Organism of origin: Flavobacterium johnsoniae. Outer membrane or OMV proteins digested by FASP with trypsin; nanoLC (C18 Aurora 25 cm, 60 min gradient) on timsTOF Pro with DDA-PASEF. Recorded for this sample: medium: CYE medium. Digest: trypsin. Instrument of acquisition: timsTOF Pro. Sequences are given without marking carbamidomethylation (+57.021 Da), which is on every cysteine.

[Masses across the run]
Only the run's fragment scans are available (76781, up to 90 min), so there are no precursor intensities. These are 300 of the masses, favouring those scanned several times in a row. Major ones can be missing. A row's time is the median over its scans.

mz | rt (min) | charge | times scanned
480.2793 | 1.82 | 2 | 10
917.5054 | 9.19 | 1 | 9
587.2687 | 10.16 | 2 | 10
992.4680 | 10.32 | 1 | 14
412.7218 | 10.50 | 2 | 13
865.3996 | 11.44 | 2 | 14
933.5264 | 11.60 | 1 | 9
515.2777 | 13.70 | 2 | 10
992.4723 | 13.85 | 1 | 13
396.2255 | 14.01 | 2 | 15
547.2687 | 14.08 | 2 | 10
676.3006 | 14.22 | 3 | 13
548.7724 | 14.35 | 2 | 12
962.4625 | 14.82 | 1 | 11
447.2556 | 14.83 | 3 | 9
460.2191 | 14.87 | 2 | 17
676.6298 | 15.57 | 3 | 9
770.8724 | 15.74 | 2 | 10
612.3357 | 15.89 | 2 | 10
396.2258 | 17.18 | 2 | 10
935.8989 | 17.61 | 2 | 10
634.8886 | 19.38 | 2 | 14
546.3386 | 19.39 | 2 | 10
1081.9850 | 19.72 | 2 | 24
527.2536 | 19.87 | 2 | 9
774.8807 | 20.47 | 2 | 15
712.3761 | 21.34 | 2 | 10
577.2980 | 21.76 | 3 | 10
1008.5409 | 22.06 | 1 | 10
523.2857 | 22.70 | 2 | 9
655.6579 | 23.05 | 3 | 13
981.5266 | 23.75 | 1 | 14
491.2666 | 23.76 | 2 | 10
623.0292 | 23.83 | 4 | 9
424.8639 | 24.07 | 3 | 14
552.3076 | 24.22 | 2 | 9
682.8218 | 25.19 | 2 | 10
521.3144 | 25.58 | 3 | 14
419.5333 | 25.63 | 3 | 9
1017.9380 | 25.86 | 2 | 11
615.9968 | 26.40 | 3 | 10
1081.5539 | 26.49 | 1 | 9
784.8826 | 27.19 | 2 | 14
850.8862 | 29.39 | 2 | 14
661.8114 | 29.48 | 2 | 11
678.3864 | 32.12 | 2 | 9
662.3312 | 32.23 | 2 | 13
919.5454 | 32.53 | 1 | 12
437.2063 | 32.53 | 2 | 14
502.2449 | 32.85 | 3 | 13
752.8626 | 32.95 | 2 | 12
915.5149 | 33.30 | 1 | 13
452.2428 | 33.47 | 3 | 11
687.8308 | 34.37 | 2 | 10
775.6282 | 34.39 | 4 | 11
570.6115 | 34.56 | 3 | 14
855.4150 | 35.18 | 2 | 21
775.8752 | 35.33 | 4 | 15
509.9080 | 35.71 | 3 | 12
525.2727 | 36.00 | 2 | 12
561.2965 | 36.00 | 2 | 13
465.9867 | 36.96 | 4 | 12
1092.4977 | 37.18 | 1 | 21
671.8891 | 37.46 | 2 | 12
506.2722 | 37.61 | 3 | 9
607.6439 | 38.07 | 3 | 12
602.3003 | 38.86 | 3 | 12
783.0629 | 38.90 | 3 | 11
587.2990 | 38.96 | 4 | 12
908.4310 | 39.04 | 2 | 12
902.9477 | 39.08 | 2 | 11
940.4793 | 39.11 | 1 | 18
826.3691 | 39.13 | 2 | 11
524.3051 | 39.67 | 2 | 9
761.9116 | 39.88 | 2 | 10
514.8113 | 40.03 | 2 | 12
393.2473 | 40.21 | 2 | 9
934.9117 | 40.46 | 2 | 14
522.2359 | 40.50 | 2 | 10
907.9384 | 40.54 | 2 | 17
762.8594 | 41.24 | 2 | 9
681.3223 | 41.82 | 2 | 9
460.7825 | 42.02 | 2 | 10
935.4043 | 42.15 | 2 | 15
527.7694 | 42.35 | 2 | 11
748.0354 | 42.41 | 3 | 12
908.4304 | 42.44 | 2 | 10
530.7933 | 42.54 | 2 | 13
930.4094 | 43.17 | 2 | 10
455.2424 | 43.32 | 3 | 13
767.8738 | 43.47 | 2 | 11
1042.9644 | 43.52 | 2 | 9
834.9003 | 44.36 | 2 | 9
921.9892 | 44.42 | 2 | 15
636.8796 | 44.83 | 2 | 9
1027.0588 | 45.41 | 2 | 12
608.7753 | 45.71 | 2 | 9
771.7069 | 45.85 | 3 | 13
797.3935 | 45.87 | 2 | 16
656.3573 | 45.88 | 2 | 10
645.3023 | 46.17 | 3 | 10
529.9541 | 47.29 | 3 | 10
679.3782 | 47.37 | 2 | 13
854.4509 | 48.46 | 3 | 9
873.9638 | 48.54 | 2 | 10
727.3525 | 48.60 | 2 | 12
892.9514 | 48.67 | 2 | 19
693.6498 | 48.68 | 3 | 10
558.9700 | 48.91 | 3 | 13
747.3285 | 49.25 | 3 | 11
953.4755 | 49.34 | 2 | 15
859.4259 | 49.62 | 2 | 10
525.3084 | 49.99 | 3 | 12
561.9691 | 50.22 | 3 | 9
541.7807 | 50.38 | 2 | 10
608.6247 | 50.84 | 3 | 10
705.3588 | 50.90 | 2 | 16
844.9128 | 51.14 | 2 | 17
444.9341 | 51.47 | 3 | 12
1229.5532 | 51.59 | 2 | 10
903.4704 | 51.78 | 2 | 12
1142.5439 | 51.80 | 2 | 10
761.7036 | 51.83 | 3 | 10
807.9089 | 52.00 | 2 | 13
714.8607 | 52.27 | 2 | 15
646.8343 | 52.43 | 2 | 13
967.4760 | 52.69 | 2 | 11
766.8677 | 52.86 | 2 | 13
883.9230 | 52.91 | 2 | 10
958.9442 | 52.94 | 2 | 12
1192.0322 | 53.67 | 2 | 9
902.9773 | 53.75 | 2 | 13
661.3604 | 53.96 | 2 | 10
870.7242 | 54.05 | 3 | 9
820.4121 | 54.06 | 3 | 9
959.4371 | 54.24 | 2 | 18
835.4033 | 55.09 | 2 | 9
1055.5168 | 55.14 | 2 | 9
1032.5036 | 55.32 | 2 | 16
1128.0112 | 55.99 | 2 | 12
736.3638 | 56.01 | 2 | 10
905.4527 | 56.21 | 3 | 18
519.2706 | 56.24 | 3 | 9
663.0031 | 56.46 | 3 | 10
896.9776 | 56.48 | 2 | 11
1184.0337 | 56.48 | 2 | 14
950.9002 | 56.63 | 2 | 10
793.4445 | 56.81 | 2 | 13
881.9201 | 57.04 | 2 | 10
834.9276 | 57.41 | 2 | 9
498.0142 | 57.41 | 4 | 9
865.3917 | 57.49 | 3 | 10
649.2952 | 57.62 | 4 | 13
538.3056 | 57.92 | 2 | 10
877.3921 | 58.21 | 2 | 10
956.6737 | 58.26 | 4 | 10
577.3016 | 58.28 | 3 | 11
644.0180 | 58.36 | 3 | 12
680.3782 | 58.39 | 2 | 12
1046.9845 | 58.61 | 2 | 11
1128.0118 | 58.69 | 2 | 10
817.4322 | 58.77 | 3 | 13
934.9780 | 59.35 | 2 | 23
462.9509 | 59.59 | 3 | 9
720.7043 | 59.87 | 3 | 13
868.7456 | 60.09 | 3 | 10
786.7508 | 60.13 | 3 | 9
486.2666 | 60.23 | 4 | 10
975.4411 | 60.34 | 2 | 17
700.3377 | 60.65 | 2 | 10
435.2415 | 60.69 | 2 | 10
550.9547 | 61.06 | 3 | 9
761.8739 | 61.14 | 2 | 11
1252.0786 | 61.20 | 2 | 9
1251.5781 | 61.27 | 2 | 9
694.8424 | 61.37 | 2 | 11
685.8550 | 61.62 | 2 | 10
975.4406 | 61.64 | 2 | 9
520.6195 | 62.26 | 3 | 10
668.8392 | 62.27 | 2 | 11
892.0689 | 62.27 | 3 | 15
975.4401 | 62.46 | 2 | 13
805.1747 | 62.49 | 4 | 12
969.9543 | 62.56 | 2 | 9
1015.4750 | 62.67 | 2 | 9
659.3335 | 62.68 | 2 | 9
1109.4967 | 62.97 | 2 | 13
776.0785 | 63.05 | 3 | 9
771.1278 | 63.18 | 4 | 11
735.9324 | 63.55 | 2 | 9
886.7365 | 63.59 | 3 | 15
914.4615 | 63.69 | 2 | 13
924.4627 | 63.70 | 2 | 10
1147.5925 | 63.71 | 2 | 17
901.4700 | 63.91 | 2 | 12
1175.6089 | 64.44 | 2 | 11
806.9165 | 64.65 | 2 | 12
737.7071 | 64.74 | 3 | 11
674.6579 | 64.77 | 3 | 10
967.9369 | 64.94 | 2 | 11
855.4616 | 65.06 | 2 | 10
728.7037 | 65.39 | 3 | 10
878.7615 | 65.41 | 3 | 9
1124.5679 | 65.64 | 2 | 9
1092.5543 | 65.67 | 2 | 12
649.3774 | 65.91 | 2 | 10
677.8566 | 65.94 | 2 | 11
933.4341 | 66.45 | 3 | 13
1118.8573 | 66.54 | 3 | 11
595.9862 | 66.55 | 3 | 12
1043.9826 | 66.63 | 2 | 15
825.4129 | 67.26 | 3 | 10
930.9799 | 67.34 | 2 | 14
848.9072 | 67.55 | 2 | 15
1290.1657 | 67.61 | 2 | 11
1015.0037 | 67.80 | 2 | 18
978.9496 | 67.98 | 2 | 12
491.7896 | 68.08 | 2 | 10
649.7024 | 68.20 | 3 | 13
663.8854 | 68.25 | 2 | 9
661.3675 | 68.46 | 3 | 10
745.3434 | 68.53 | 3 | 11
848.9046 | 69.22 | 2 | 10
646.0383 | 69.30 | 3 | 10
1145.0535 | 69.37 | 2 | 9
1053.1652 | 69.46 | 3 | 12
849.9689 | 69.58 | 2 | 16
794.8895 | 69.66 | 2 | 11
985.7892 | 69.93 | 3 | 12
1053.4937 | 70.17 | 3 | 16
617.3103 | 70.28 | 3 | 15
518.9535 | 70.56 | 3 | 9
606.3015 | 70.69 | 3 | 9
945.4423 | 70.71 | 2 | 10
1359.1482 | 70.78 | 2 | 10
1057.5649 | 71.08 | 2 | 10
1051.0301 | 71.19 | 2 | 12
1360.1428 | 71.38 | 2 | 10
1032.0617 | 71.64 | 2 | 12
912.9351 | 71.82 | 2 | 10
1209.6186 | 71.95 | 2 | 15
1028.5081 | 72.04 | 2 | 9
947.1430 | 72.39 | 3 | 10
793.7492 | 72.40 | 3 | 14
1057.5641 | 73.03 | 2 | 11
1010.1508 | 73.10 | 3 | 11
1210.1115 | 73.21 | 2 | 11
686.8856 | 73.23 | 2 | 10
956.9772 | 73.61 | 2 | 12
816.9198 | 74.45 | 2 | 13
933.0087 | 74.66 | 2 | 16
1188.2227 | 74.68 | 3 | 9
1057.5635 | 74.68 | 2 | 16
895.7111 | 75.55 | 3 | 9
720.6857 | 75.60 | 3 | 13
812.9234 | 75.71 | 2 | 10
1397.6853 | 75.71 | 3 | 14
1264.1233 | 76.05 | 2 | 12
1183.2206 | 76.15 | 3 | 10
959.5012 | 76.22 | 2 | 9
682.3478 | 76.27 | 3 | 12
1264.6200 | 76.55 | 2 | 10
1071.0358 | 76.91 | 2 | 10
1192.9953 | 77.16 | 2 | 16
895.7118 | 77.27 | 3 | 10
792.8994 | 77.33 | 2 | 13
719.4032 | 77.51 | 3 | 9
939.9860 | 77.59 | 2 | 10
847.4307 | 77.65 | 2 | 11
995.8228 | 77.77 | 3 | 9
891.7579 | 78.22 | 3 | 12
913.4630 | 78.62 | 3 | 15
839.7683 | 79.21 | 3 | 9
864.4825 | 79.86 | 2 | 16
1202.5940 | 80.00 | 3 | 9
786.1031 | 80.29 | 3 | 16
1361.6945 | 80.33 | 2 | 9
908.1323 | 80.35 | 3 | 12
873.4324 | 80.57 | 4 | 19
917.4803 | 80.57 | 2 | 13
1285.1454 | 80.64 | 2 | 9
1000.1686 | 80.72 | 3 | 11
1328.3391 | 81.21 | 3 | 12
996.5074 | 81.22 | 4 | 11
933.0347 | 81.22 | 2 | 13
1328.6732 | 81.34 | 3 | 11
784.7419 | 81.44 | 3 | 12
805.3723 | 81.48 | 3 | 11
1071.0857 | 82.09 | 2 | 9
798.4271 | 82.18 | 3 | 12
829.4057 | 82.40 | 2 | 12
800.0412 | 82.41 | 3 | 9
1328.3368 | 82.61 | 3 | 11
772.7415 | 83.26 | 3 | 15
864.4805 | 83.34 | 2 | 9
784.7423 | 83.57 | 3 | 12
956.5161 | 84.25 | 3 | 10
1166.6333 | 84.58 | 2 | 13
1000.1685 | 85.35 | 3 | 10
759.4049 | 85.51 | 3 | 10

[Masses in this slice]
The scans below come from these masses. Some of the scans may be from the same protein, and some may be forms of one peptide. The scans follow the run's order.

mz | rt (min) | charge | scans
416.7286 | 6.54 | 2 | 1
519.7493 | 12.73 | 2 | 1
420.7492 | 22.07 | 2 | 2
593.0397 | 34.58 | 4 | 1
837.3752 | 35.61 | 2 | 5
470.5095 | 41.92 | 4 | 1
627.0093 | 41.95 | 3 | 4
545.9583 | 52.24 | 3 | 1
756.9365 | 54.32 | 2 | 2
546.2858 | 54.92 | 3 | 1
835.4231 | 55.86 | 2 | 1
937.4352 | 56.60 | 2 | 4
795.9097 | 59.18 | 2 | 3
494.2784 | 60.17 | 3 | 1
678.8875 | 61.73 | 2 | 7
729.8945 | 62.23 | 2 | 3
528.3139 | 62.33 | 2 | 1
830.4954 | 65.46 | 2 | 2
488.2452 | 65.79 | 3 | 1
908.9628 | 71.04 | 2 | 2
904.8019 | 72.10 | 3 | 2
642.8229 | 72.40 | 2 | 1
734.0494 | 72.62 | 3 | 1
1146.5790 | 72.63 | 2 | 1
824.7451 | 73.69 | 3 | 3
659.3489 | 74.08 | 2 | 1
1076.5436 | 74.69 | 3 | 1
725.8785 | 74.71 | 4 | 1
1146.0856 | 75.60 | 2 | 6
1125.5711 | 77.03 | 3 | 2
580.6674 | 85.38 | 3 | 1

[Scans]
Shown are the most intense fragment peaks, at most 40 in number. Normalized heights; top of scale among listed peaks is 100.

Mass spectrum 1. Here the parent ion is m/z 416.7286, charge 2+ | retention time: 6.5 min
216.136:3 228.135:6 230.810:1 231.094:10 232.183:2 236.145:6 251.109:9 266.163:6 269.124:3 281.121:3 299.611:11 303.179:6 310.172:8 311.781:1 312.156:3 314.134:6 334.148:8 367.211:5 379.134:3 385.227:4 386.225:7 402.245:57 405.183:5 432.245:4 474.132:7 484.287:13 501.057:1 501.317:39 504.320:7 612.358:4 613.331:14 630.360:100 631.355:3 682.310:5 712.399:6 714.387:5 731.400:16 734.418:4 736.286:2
Assignments: 303.179 = y2 +QR, 402.245 = y3 +V, 501.317 = y4 +V, 630.360 = y5 +E, 484.287 = y4-NH3, 613.331 = y5-NH3, 714.387 = y6-NH3, 314.134 = b3-H2O, 228.135 = int VQ
Proposed sequence: TTEVVQR
How sure: 99%
Also possible: none close

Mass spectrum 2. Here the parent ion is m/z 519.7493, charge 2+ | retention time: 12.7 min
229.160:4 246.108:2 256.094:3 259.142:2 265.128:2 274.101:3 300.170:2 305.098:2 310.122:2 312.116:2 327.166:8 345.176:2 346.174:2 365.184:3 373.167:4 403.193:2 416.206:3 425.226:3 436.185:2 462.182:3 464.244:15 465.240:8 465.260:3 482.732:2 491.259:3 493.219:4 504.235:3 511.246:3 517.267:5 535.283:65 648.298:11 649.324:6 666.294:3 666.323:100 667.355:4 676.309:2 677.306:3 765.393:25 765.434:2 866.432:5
Assignments: 464.244 = y4, 535.283 = y5 +A, 666.323 = y6 +M, 765.393 = y7 +V, 866.432 = y8 +T, 274.101 = b3 +GDT, 373.167 = b4 +V, 676.309 = b7 +MAT, 259.142 = y2-NH3, 346.174 = y3-NH3, 517.267 = y5-H2O, 482.732 = y9-NH3^2+, 256.094 = b3-H2O, 246.108 = a3, 345.176 = a4, 648.298 = a7
Proposed sequence: GDTVMATSTR
How sure: 99%
Also possible: none close

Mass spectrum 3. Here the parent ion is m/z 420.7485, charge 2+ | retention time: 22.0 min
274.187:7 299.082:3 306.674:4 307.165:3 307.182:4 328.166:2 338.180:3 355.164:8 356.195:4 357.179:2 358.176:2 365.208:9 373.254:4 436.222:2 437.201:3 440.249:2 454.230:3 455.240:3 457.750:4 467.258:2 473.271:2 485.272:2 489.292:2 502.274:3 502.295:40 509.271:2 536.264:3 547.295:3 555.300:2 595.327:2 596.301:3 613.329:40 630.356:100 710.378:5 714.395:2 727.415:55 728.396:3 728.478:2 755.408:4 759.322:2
Assignments: 274.187 = y2 +VR, 373.254 = y3 +V, 502.295 = y4 +E, 630.356 = y5 +Q, 727.415 = y6 +P, 485.272 = y4-NH3, 613.329 = y5-NH3, 306.674 = y5-H2O^2+, 307.165 = y5-NH3^2+, 710.378 = y6-NH3, 357.179 = int QEV, 454.230 = int PQEV
Proposed sequence: LPQEVVR
How sure: 99%
Also possible: none close

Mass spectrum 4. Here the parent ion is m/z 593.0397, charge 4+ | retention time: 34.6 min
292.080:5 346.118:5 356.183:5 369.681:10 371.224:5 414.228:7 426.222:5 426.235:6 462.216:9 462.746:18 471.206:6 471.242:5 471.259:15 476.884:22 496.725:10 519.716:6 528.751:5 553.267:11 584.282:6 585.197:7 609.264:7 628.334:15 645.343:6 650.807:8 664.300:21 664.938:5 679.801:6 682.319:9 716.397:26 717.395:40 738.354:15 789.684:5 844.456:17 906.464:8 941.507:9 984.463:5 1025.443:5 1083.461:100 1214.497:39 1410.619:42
Assignments: 716.397 = y6, 844.456 = y7 +Q, 941.507 = y8 +P, 471.259 = y8^2+, 738.354 = b6, 369.681 = b6^2+, 462.216 = b8^2+ +GQ, 1083.461 = b9 +C, 1214.497 = b10 +M, 664.300 = b11^2+ +I, 476.884 = b12^3+ +T, 371.224 = y3-H2O, 628.334 = y5-NH3, 462.746 = y8-NH3^2+, 1410.619 = b12-H2O, 292.080 = int CM, 346.118 = int GQC, 682.319 = int PQAQQE
Proposed sequence: SDRELHGQCMITPQAQQEIK
How sure: 90%
Also possible: none close

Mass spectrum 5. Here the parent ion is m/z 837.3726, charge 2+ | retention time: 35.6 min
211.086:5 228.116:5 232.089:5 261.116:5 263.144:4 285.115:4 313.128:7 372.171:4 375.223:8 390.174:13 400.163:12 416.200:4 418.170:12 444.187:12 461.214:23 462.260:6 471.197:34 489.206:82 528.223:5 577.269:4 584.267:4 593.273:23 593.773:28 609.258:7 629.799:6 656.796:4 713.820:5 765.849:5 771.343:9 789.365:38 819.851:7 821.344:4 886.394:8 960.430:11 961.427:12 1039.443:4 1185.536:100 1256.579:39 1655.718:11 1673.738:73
Assignments: 375.223 = y3 +IDK, 462.260 = y4 +S, 789.365 = y7 +PDD, 960.430 = y9 +GN, 1185.536 = y11 +PQ, 593.273 = y11^2+, 1256.579 = y12 +A, 232.089 = b3 +SGS, 418.170 = b4 +W, 489.206 = b5 +A, 771.343 = b8 +PQG, 886.394 = y8-NH3, 584.267 = y11-H2O^2+, 400.163 = b4-H2O, 471.197 = b5-H2O, 390.174 = a4, 461.214 = a5, 1673.738 = parent, 609.258 = int PQGNPD, 593.773 = y11^2+ M+1, 961.427 = y9 M+1
Proposed sequence: SGSWAPQGNPDDSIDK
How sure: 99%
Also possible: none close

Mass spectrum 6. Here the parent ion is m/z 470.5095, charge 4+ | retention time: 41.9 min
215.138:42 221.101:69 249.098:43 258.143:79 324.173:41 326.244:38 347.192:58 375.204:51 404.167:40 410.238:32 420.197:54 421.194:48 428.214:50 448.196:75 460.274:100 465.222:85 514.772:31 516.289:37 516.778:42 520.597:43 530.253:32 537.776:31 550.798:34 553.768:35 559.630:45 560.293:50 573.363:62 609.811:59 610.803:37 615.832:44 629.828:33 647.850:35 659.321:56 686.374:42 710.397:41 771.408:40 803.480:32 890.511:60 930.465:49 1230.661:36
Assignments: 347.192 = y3 +AEK, 460.274 = y4 +I, 573.363 = y5 +L, 803.480 = y7 +VM, 890.511 = y8 +S, 1230.661 = y11 +PDK, 615.832 = y11^2+, 258.143 = y2-H2O, 428.214 = int PDKS, 465.222 = int QAQH
Proposed sequence: ALQAQHPDKSVMLIAEK
How sure: 90%
Also possible: none close

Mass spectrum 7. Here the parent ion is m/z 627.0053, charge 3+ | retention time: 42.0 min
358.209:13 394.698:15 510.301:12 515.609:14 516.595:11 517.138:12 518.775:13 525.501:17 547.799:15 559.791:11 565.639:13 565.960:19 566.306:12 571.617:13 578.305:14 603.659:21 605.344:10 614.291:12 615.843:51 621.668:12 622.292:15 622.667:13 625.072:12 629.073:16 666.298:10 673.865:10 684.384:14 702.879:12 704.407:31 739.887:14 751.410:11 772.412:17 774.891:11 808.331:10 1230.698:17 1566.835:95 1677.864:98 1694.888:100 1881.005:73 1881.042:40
Assignments: 704.407 = y6, 1230.698 = y11, 615.843 = y11^2+, 684.384 = y12^2+ +H, 1566.835 = y14 +AQ, 1694.888 = y15 +Q, 565.639 = y15^3+, 739.887 = y13-NH3^2+, 1677.864 = y15-NH3
Proposed sequence: ALQAQHPDKSVMLIAEK
How sure: 90%
Also possible: none close

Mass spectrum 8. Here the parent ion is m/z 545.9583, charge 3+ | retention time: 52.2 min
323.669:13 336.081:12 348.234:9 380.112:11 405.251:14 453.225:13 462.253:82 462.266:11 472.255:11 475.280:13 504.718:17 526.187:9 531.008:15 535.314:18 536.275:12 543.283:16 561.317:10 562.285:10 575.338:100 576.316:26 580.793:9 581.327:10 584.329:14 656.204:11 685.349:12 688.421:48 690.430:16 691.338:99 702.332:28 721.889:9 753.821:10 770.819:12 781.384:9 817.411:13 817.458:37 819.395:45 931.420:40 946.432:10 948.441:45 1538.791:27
Assignments: 462.253 = y4, 575.338 = y5 +I, 688.421 = y6 +L, 817.458 = y7 +E, 405.251 = b3 +KLY, 576.316 = b5 +NG, 691.338 = b6 +D, 819.395 = b7 +Q, 948.441 = b8 +E, 931.420 = b8-NH3
Proposed sequence: KLYNGDQELIDISK
How sure: 99%
Also possible: none close

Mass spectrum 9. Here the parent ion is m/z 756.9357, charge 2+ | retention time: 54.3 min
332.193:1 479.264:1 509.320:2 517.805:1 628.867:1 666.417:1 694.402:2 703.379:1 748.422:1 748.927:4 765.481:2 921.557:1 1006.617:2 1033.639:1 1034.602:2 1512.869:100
Assignments: 332.193 = y3 +GQK, 479.264 = y4 +F, 509.320 = b5, 694.402 = b7 +GQ, 1034.602 = b10 +VQI, 517.805 = b10^2+, 703.379 = y6-NH3, 1006.617 = a10, 748.422 = parent-NH3^2+, 1512.869 = parent
Proposed sequence: RVPGVGQVQIFGQK
How sure: 90%
Also possible: none close

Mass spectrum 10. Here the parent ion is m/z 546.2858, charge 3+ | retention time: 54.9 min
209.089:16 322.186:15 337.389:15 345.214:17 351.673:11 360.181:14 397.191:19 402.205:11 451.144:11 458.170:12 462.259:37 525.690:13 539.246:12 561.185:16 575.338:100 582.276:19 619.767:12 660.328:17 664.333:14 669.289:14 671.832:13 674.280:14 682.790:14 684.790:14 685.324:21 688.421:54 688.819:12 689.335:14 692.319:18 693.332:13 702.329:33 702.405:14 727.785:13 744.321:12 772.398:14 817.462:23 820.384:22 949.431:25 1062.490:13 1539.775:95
Relative to scan 8, the neutral mass is about 0.98 Da heavier. Shared peaks include scan 8's y4, y5, y6 and y7. Moved by the same mass: that scan's b6 to 692.319, b7 to 820.384, b8 to 949.431.
Assignments: 462.259 = y4, 575.338 = y5 +I, 688.421 = y6 +L, 817.462 = y7 +E, 692.319 = b6, 820.384 = b7 +Q, 949.431 = b8 +E, 1062.490 = b9 +L, 689.335 = y12-H2O^2+, 451.144 = int YN[+0.9840]GD
Proposed sequence: KLYN[+0.9840]GDQELIDISK
How sure: 85%
Also possible: none close

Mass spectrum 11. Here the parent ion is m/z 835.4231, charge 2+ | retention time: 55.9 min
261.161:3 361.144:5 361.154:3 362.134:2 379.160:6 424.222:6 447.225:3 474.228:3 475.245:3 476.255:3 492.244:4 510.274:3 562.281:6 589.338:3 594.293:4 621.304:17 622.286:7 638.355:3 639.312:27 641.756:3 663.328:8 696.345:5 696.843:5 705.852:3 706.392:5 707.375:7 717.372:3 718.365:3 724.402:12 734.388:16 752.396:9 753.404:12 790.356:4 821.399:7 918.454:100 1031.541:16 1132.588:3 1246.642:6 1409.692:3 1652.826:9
Assignments: 475.245 = y5, 562.281 = y6 +S, 663.328 = y7 +T, 821.399 = y9 +GT, 918.454 = y10 +P, 1031.541 = y11 +L, 1132.588 = y12 +T, 1246.642 = y13 +N, 1409.692 = y14 +Y, 261.161 = b2 +FI, 424.222 = b3 +Y, 639.312 = b5 +NT, 752.396 = b6 +L, 696.345 = y14-H2O^2+, 696.843 = y14-NH3^2+, 621.304 = b5-H2O, 622.286 = b5-NH3, 734.388 = b6-H2O, 724.402 = a6, 379.160 = int YNT, 492.244 = int IYNT
Proposed sequence: FIYNTLPGTTSAAGEK
How sure: 99%
Also possible: none close

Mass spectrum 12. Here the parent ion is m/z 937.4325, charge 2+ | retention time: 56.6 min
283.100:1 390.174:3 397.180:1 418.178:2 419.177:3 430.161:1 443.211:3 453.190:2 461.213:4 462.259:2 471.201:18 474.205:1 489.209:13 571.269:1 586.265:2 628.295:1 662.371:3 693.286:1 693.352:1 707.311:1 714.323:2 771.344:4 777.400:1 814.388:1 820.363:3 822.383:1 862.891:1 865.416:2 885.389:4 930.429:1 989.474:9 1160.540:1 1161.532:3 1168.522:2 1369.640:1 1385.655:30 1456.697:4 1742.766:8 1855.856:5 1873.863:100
Against scan 5, this peptide measures about 200.12 Da heavier. The peaks in common include scan 5's b4, b5 and b8. Shifted by that mass: that scan's y4 to 662.371 (y6 here), y7 to 989.474 (y9 here), y9 to 1160.540 (y11 here), y11 to 1385.655 (y13 here), y12 to 1456.697 (y14 here).
Assignments: 462.259 = y4, 662.371 = y6 +SI, 777.400 = y7 +D, 989.474 = y9 +PD, 1160.540 = y11 +GN, 1385.655 = y13 +PQ, 1456.697 = y14 +A, 865.416 = y16^2+ +SW, 418.178 = b4, 489.209 = b5 +A, 586.265 = b6 +P, 714.323 = b7 +Q, 771.344 = b8 +G, 885.389 = b9 +N, 1742.766 = b17, 471.201 = b5-H2O, 862.891 = b17-H2O^2+, 461.213 = a5, 1873.863 = parent
Proposed sequence: SGSWAPQGNPDDSIDKSL
How sure: 99%
Also possible: none close

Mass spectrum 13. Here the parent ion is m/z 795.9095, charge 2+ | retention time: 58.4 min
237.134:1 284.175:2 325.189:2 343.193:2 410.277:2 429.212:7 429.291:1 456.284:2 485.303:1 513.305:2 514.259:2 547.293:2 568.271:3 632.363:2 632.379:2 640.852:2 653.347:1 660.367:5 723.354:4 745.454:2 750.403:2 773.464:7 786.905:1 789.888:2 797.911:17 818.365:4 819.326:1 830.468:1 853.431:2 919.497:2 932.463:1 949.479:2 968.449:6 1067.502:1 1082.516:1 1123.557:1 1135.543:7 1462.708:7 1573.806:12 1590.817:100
Assignments: 284.175 = y2 +HK, 818.365 = y7, 1135.543 = y10 +GFI, 568.271 = y10^2+, 1462.708 = y13 +VDL, 343.193 = b3 +KVD, 456.284 = b4 +L, 513.305 = b5 +G, 660.367 = b6 +F, 773.464 = b7 +I, 830.468 = b8 +G, 723.354 = y13-NH3^2+, 325.189 = b3-H2O, 632.379 = a6, 786.905 = parent-H2O^2+, 1590.817 = parent
Proposed sequence: KVDLGFIGSCMVHK
How sure: 99%
Also possible: none close

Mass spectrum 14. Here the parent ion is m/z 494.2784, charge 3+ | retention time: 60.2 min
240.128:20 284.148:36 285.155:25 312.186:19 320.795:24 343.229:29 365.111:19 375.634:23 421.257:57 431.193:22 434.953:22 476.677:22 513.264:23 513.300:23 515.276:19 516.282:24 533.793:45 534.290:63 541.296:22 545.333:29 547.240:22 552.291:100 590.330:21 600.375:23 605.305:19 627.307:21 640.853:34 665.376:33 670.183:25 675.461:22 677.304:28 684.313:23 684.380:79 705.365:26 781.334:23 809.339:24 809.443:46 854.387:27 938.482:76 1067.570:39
Assignments: 421.257 = y3 +VFR, 552.291 = y4 +M, 665.376 = y5 +I, 809.443 = y7 +GS, 938.482 = y8 +E, 533.793 = y9^2+ +K, 590.330 = y10^2+ +I, 640.853 = y11^2+ +T, 684.380 = y12^2+ +S, 534.290 = y4-H2O
Proposed sequence: LSTIKEGSIMVFR
How sure: 99%
Also possible: none close

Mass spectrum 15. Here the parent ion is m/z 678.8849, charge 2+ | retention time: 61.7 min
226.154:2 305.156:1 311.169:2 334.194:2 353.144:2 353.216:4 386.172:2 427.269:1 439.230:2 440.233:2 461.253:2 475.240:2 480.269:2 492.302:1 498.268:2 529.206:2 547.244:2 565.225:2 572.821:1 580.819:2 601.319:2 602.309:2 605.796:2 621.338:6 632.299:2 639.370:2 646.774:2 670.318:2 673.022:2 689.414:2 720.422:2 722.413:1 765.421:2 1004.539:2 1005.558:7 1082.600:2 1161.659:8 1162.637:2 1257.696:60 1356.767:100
Assignments: 1004.539 = y9, 580.819 = y11^2+ +GV, 1257.696 = y12 +P, 353.216 = b4, 765.421 = b8, 1082.600 = b11 +IFG, 226.154 = a3, 311.169 = int PGVG, 439.230 = int PGVGQ
Proposed sequence: VPGVGQVQIFGQK
How sure: 90%
Also possible: none close

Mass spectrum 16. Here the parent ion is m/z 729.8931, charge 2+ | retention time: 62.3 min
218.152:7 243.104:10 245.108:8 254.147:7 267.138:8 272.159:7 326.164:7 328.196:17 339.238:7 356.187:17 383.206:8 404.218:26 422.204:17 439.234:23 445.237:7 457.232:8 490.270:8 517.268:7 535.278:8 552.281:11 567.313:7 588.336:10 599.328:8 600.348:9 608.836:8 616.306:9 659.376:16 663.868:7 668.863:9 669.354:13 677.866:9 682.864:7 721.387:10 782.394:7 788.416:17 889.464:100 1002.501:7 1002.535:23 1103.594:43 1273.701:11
Assignments: 218.152 = y2 +AK, 404.218 = y4 +EG, 588.336 = y6 +AL, 659.376 = y7 +A, 788.416 = y8 +E, 889.464 = y9 +T, 445.237 = y9^2+, 1002.535 = y10 +I, 1103.594 = y11 +T, 608.836 = y12^2+ +L, 1273.701 = y13 +G, 243.104 = b3 +NAG, 356.187 = b4 +L, 457.232 = b5 +T, 663.868 = y14-H2O^2+, 439.234 = b5-H2O, 782.394 = b8-H2O, 328.196 = a4, 721.387 = parent-NH3^2+, 272.159 = int GLT
Proposed sequence: NAGLTITEAALEGAK
How sure: 99%
Also possible: none close

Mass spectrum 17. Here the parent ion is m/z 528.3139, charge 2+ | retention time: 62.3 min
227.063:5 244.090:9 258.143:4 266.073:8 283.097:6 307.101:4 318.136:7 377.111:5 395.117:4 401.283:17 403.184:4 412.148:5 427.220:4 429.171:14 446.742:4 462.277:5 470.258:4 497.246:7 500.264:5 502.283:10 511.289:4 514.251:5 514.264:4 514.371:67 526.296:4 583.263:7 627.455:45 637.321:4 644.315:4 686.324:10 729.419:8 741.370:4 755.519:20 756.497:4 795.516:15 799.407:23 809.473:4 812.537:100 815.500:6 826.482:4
Assignments: 401.283 = y3 +LLR, 514.371 = y4 +L, 627.455 = y5 +I, 755.519 = y6 +Q, 812.537 = y7 +G, 244.090 = b2 +DQ, 429.171 = b4 +GQ, 795.516 = y7-NH3, 227.063 = b2-NH3, 412.148 = b4-NH3, 637.321 = b6-H2O
Proposed sequence: DQGQILLLR
How sure: 99%
Also possible: none close

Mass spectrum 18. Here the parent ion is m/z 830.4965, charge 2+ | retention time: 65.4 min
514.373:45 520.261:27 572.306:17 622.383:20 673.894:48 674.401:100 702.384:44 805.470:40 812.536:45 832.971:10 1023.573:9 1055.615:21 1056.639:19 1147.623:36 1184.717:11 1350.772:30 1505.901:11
Assignments: 514.373 = y4, 812.536 = y7 +GQI, 1055.615 = y9 +DQ, 673.894 = y11^2+ +YK, 702.384 = b6-H2O
Proposed sequence: SIIYKDQGQILLLR
How sure: 90%
Also possible: none close

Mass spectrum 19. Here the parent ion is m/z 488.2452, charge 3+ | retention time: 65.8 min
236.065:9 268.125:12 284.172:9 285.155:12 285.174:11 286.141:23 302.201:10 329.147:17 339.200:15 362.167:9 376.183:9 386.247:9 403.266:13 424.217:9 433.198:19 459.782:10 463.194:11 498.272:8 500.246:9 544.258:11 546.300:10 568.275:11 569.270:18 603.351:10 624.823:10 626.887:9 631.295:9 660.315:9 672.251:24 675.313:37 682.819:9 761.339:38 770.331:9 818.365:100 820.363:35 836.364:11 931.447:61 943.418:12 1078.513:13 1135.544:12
Relative to scan 13, the neutral mass is about 128.09 Da lighter. Recurring here: that scan's y2, y7, y10 and y10^2+.
Assignments: 284.172 = y2 +HK, 761.339 = y6, 818.365 = y7 +G, 931.447 = y8 +I, 1078.513 = y9 +F, 1135.544 = y10 +G, 568.275 = y10^2+, 624.823 = y11^2+ +L, 329.147 = y5-NH3^2+, 286.141 = int DLG
Proposed sequence: VDLGFIGSCMVHK
How sure: 99%
Also possible: none close

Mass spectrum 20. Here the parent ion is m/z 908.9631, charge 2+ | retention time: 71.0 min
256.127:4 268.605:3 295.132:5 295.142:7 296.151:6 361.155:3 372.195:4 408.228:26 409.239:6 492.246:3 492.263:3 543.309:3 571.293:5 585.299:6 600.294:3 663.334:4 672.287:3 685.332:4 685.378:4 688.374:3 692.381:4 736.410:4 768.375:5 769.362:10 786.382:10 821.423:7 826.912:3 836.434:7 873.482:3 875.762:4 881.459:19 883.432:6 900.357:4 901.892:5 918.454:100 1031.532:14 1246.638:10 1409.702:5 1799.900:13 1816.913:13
Against scan 11, the neutral mass is about 147.08 Da heavier. Shared peaks include scan 11's y7, y10, y11, y13 and y14. Shifted by that mass: scan 11's b3 to 571.293 (b4 here), b5 to 786.382 (b6 here).
Assignments: 663.334 = y7, 918.454 = y10 +PGT, 1031.532 = y11 +L, 1246.638 = y13 +NT, 1409.702 = y14 +Y, 295.142 = b2 +FF, 408.228 = b3 +I, 571.293 = b4 +Y, 685.332 = b5 +N, 786.382 = b6 +T, 826.912 = y16-NH3^2+, 768.375 = b6-H2O, 769.362 = b6-NH3, 881.459 = b7-H2O, 1816.913 = parent, 256.127 = int PGT, 492.246 = int IYNT
Proposed sequence: FFIYNTLPGTTSAAGEK
How sure: 90%
Also possible: none close

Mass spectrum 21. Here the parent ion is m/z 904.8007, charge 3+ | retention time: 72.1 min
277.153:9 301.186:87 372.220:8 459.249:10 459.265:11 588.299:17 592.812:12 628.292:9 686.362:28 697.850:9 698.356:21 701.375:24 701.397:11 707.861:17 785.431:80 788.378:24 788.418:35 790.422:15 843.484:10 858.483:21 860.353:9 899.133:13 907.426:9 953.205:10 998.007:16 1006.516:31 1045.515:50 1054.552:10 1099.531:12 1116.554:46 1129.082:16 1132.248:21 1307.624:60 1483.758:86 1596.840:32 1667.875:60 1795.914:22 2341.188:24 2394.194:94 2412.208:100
Assignments: 301.186 = y3 +PGK, 372.220 = y4 +A, 459.249 = y5 +S, 588.299 = y6 +E, 701.375 = y7 +L, 788.418 = y8 +S, 1045.515 = y10 +EQ, 1116.554 = y11 +A, 686.362 = b7, 785.431 = b8 +V, 1483.758 = b15, 1596.840 = b16 +I, 1667.875 = b17 +A, 1006.516 = b20^2+ +EQS, 2341.188 = b23 +LES, 2412.208 = b24 +A, 1099.531 = y11-NH3, 697.850 = b14-H2O^2+, 698.356 = b14-NH3^2+, 790.422 = b16-NH3^2+, 998.007 = b20-NH3^2+, 1054.552 = b21-NH3^2+, 2394.194 = b24-H2O, 899.133 = parent-NH3^3+, 628.292 = int PSDVTQ
Proposed sequence: KMANAGLVPSDVTQAIAEQSLESAPGK
How sure: 90%
Also possible: none close

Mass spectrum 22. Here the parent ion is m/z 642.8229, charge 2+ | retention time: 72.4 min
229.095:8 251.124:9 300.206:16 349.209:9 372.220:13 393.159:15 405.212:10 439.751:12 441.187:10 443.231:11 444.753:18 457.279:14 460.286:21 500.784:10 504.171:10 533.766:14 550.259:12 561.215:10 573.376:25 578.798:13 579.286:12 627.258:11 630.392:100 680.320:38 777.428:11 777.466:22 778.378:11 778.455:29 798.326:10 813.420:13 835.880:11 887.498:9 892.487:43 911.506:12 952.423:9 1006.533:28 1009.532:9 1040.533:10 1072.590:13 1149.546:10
Assignments: 460.286 = y4, 573.376 = y5 +L, 630.392 = y6 +G, 777.466 = y7 +F, 892.487 = y8 +D, 1006.533 = y9 +N, 393.159 = b3 +FMN, 251.124 = a2
Proposed sequence: FMNDFGLITAR
How sure: 99%
Also possible: none close

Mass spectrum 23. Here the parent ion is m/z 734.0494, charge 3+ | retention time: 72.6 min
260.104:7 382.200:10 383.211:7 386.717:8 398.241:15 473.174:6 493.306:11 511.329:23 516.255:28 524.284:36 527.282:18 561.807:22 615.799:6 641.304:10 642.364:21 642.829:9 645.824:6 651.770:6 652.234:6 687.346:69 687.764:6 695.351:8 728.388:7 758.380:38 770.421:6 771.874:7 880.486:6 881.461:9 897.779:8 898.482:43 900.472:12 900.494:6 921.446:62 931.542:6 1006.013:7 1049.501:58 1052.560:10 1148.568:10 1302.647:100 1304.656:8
Assignments: 524.284 = y4, 687.346 = y5 +Y, 758.380 = y6 +A, 921.446 = y7 +Y, 1049.501 = y8 +Q, 1148.568 = y9 +V, 1302.647 = y11 +PG, 398.241 = b4, 511.329 = b5 +I, 642.364 = b6 +M, 770.421 = b7 +Q, 898.482 = b8 +Q, 1052.560 = b10 +PG, 516.255 = y8-H2O^2+, 642.829 = y11-H2O^2+, 493.306 = b5-H2O, 881.461 = b8-NH3, 260.104 = int MQ
Proposed sequence: VIGQIMQQPGVQYAYTTFR
How sure: 99%
Also possible: none close

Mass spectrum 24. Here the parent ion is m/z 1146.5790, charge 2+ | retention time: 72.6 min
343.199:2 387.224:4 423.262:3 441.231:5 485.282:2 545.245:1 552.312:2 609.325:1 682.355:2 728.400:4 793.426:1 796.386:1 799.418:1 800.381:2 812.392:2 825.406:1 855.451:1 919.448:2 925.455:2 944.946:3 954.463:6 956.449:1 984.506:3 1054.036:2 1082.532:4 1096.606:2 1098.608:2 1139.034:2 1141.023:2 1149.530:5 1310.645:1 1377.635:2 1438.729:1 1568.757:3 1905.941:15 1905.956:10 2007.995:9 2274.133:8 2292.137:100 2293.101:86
Assignments: 423.262 = y3 +YIK, 682.355 = y5 +MQ, 925.455 = y7 +EN, 1905.941 = y16, 387.224 = b4, 855.451 = b8, 1096.606 = b10 +QI, 944.946 = y16-NH3^2+
Proposed sequence: SVVTPLEEQIN[+0.9840]GVENMQYIK
How sure: 50%
Also possible: SVVTPLEEQINGVEN[+0.9840]MQYIK, 10%; SVVTPLEEQ[+0.9840]INGVENMQYIK, 10%; SVVTPLEEQINGVENMQ[+0.9840]YIK, 5%

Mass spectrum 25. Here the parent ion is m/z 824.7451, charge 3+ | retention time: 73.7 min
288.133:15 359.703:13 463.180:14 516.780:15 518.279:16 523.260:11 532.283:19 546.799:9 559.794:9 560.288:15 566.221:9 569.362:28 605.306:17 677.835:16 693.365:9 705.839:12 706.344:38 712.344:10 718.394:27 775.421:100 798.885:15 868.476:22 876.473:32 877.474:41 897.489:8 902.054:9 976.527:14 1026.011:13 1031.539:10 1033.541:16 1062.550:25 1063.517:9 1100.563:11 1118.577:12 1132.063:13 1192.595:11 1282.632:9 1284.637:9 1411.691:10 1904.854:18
Assignments: 518.279 = y4, 605.306 = y5 +S, 718.394 = y6 +L, 359.703 = y6^2+, 775.421 = y7 +G, 876.473 = y8 +T, 1062.550 = y9 +W, 677.835 = y11^2+ +YE, 569.362 = b5, 868.476 = b8 +PSD, 1031.539 = b9 +Y, 1118.577 = b10 +S, 559.794 = b10^2+, 705.839 = b12^2+ +YE, 798.885 = b13^2+ +W, 523.260 = y9-NH3^2+, 712.344 = y12-H2O^2+, 1100.563 = b10-H2O, 1026.011 = b18-NH3^2+, 288.133 = int WT, 463.180 = int PSDY
Proposed sequence: VLDKLPSDYSYEWTGLSLEEK
How sure: 99%
Also possible: none close

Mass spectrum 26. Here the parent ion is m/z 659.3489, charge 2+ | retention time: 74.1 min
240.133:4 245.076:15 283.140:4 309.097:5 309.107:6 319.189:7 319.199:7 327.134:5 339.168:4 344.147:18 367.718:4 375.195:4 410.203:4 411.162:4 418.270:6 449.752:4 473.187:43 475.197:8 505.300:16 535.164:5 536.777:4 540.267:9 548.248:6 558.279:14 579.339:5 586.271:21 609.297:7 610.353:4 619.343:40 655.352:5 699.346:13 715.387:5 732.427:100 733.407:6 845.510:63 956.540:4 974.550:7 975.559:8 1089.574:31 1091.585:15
Assignments: 319.199 = y3 +TAK, 418.270 = y4 +V, 505.300 = y5 +S, 619.343 = y6 +N, 732.427 = y7 +L, 845.510 = y8 +I, 974.550 = y9 +E, 1089.574 = y10 +D, 344.147 = b3 +DID, 473.187 = b4 +E, 586.271 = b5 +I, 699.346 = b6 +L, 715.387 = y7-NH3, 956.540 = y9-H2O, 536.777 = y10-NH3^2+, 558.279 = a5, 245.076 = int DE, 975.559 = y9 M+1
Proposed sequence: DIDEILNSVTAK
How sure: 99%
Also possible: none close

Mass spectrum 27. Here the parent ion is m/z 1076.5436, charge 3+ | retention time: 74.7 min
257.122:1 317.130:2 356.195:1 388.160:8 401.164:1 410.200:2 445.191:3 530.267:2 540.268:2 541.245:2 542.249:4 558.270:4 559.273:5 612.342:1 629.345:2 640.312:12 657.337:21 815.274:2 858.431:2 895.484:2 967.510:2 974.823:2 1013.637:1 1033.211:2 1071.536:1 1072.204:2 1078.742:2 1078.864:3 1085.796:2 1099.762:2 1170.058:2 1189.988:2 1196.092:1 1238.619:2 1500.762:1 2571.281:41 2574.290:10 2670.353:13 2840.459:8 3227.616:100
Assignments: 2571.281 = y25, 2670.353 = y26 +V, 2840.459 = y28 +GL, 317.130 = b3 +MAN, 388.160 = b4 +A, 445.191 = b5 +G, 558.270 = b6 +L, 657.337 = b7 +V, 540.268 = b6-H2O, 541.245 = b6-NH3, 640.312 = b7-NH3, 629.345 = a7, 3227.616 = parent, 356.195 = int NAGL
Proposed sequence: MANAGLVPSDVTQAIAEQSLESAPGKLGEESK
How sure: 60%
Also possible: none close

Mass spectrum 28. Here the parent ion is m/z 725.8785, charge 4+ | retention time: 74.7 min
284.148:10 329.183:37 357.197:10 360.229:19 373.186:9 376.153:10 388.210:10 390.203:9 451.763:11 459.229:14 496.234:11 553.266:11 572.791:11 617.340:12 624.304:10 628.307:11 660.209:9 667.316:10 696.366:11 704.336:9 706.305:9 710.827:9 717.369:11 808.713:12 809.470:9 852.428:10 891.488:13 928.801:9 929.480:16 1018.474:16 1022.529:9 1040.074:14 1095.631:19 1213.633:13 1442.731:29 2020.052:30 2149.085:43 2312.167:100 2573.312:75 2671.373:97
Assignments: 451.763 = y8^2+, 809.470 = y14^2+, 2020.052 = y18, 2149.085 = y19 +E, 2312.167 = y20 +Y, 2671.373 = y23 +VFL, 329.183 = b3 +TQV, 459.229 = b4-NH3, 360.229 = int VFL, 373.186 = int TDR, 553.266 = int FLYE
Proposed sequence: TQVFLYEADTDRLVEAFKNNNTIAK
How sure: 90%
Also possible: none close

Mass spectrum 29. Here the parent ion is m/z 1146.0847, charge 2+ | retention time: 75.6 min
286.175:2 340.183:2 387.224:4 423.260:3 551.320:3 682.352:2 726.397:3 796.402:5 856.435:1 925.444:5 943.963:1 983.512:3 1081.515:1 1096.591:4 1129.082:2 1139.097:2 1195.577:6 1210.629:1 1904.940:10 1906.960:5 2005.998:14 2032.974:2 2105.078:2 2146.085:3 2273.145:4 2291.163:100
Assignments: 423.260 = y3 +YIK, 551.320 = y4 +Q, 682.352 = y5 +M, 796.402 = y6 +N, 925.444 = y7 +E, 1081.515 = y9 +GV, 1195.577 = y10 +N, 1904.940 = y16, 2005.998 = y17 +T, 2105.078 = y18 +V, 286.175 = b3 +SVV, 387.224 = b4 +T, 726.397 = b7 +PLE, 983.512 = b9 +EQ, 1096.591 = b10 +I, 1210.629 = b11 +N, 943.963 = y16-H2O^2+, 2291.163 = parent
Proposed sequence: SVVTPLEEQINGVENMQYIK
How sure: 99%
Also possible: none close

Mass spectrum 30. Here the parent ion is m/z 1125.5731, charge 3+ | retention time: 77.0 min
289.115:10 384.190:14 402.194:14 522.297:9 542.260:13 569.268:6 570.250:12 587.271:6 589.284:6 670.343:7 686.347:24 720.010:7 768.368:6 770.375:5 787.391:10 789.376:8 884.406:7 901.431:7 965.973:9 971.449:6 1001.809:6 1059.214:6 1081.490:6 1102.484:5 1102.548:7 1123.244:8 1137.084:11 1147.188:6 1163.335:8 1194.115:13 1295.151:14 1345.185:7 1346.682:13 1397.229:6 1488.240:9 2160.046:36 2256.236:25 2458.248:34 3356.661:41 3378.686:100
Assignments: 522.297 = y9^2+, 965.973 = y18^2+, 2160.046 = y20 +QT, 1137.084 = y21^2+ +L, 1345.185 = y25^2+, 289.115 = b3 +SNS, 402.194 = b4 +L, 587.271 = b6 +NA, 686.347 = b7 +V, 787.391 = b8 +T, 1102.548 = b11 +MAI, 384.190 = b4-H2O, 569.268 = b6-H2O, 570.250 = b6-NH3, 770.375 = b8-NH3, 971.449 = b10-H2O
Proposed sequence: SNSLNAVTMAILQTSGSNANDIEIGVNKEVER
How sure: 90%
Also possible: none close

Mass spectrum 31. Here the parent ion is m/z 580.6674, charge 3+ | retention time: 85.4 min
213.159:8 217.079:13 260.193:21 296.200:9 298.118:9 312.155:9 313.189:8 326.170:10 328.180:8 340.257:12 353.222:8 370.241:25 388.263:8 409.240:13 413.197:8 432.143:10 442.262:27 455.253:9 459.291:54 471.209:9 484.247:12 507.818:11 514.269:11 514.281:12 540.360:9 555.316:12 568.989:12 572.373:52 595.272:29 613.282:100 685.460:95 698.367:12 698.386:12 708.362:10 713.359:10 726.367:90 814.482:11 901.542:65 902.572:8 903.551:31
Assignments: 260.193 = y2 +IK, 388.263 = y3 +Q, 459.291 = y4 +A, 572.373 = y5 +I, 685.460 = y6 +I, 901.542 = y8 +SE, 507.818 = y9^2+ +L, 326.170 = b3 +PID, 413.197 = b4 +S, 484.247 = b5 +A, 613.282 = b6 +E, 726.367 = b7 +L, 442.262 = y4-NH3, 595.272 = b6-H2O, 708.362 = b7-H2O, 698.367 = a7, 313.189 = int IAQ
Proposed sequence: PIDSAELLSEIIAQIK
How sure: 99%
Also possible: none close

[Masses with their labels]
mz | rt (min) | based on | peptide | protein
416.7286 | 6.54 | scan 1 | TTEVVQR | Hydrophobe/amphiphile efflux-1 (HAE1) family protein (A0A1M5MZ37)
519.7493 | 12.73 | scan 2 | GDTVMATSTR | Aconitase (A0A1M5U7Q9)
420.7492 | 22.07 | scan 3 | LPQEVVR | Hydrophobe/amphiphile efflux-1 (HAE1) family protein (A0A1M5MZ37)
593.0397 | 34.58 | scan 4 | SDRELHGQCMITPQAQQEIK | Aconitase (A0A1M5U7Q9)
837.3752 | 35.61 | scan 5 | SGSWAPQGNPDDSIDK | Hypothetical lipoprotein (A5FL42)
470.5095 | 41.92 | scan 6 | ALQAQHPDKSVMLIAEK | Aconitase (A0A1M5U7Q9)
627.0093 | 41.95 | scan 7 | ALQAQHPDKSVMLIAEK | Aconitase (A0A1M5U7Q9)
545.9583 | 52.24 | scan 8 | KLYNGDQELIDISK | Aconitase (A0A1M5U7Q9)
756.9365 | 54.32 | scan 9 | RVPGVGQVQIFGQK | Hydrophobe/amphiphile efflux-1 (HAE1) family protein (A0A1M5MZ37)
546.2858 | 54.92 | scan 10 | KLYN[+0.9840]GDQELIDISK | Aconitase (A0A1M5U7Q9)
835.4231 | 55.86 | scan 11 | FIYNTLPGTTSAAGEK | Aconitase (A0A1M5U7Q9)
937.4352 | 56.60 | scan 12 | SGSWAPQGNPDDSIDKSL | Hypothetical lipoprotein (A5FL42)
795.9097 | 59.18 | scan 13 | KVDLGFIGSCMVHK | Aconitase (A0A1M5U7Q9)
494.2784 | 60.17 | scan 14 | LSTIKEGSIMVFR | Hydrophobe/amphiphile efflux-1 (HAE1) family protein (A0A1M5MZ37)
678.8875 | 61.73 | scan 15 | VPGVGQVQIFGQK | Hydrophobe/amphiphile efflux-1 (HAE1) family protein (A0A1M5MZ37)
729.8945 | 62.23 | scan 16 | NAGLTITEAALEGAK | Hydrophobe/amphiphile efflux-1 (HAE1) family protein (A0A1M5MZ37)
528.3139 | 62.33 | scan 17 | DQGQILLLR | Translation initiation factor IF-3 (A0A1M5KAY2)
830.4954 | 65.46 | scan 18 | SIIYKDQGQILLLR | Translation initiation factor IF-3 (A0A1M5KAY2)
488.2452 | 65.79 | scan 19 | VDLGFIGSCMVHK | Aconitase (A0A1M5U7Q9)
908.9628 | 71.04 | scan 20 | FFIYNTLPGTTSAAGEK | Aconitase (A0A1M5U7Q9)
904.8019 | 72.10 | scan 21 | KMANAGLVPSDVTQAIAEQSLESAPGK | Hydrophobe/amphiphile efflux-1 (HAE1) family protein (A0A1M5MZ37)
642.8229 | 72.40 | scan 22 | FMNDFGLITAR | Aconitase (A0A1M5U7Q9)
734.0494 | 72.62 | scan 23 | VIGQIMQQPGVQYAYTTFR | Hydrophobe/amphiphile efflux-1 (HAE1) family protein (A0A1M5MZ37)
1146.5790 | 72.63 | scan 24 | SVVTPLEEQIN[+0.9840]GVENMQYIK (uncertain) | Hydrophobe/amphiphile efflux-1 (HAE1) family protein (A0A1M5MZ37), if the peptide is right
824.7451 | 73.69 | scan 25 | VLDKLPSDYSYEWTGLSLEEK | Hydrophobe/amphiphile efflux-1 (HAE1) family protein (A0A1M5MZ37)
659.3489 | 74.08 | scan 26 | DIDEILNSVTAK | Hydrophobe/amphiphile efflux-1 (HAE1) family protein (A0A1M5MZ37)
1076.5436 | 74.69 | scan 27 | MANAGLVPSDVTQAIAEQSLESAPGKLGEESK (uncertain) | Hydrophobe/amphiphile efflux-1 (HAE1) family protein (A0A1M5MZ37), if the peptide is right
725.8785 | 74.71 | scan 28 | TQVFLYEADTDRLVEAFKNNNTIAK | Aconitase (A0A1M5U7Q9)
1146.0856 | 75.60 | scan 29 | SVVTPLEEQINGVENMQYIK | Hydrophobe/amphiphile efflux-1 (HAE1) family protein (A0A1M5MZ37)
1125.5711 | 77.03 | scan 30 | SNSLNAVTMAILQTSGSNANDIEIGVNKEVER | Hydrophobe/amphiphile efflux-1 (HAE1) family protein (A0A1M5MZ37)
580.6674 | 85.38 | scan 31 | PIDSAELLSEIIAQIK | Aconitase (A0A1M5U7Q9)

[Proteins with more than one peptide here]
- Scans 1, 3, 9, 14, 15, 16, 21, 23, 25, 26, 29 and 30: 12 peptides of Hydrophobe/amphiphile efflux-1 (HAE1) family protein (SAMN05444388_104359, A0A1M5MZ37). These scans cover residues 60-79, 118-124, 169-182, 194-220, 279-310, 592-598, 647-671, 706-724, 850-870 and 957-971 of its 1050 residues. Scans 24 and 27 may belong here too.
- Scans 2, 4, 6, 7, 8, 10, 11, 13, 19, 20, 22, 28 and 31: 11 peptides of Aconitase (SAMN05444388_11335, A0A1M5U7Q9). These scans cover residues 23-38, 51-67, 126-150, 199-235, 339-352, 492-502, 747-760 and 853-862 of its 923 residues.
- Scans 5 and 12: 2 peptides of Hypothetical lipoprotein (Fjoh_1034, A5FL42). These scans cover residues 65-82 of its 82 residues.
- Scans 17 and 18: 2 peptides of Translation initiation factor IF-3 (SAMN05444388_1033, A0A1M5KAY2). These scans cover residues 67-80 of its 112 residues.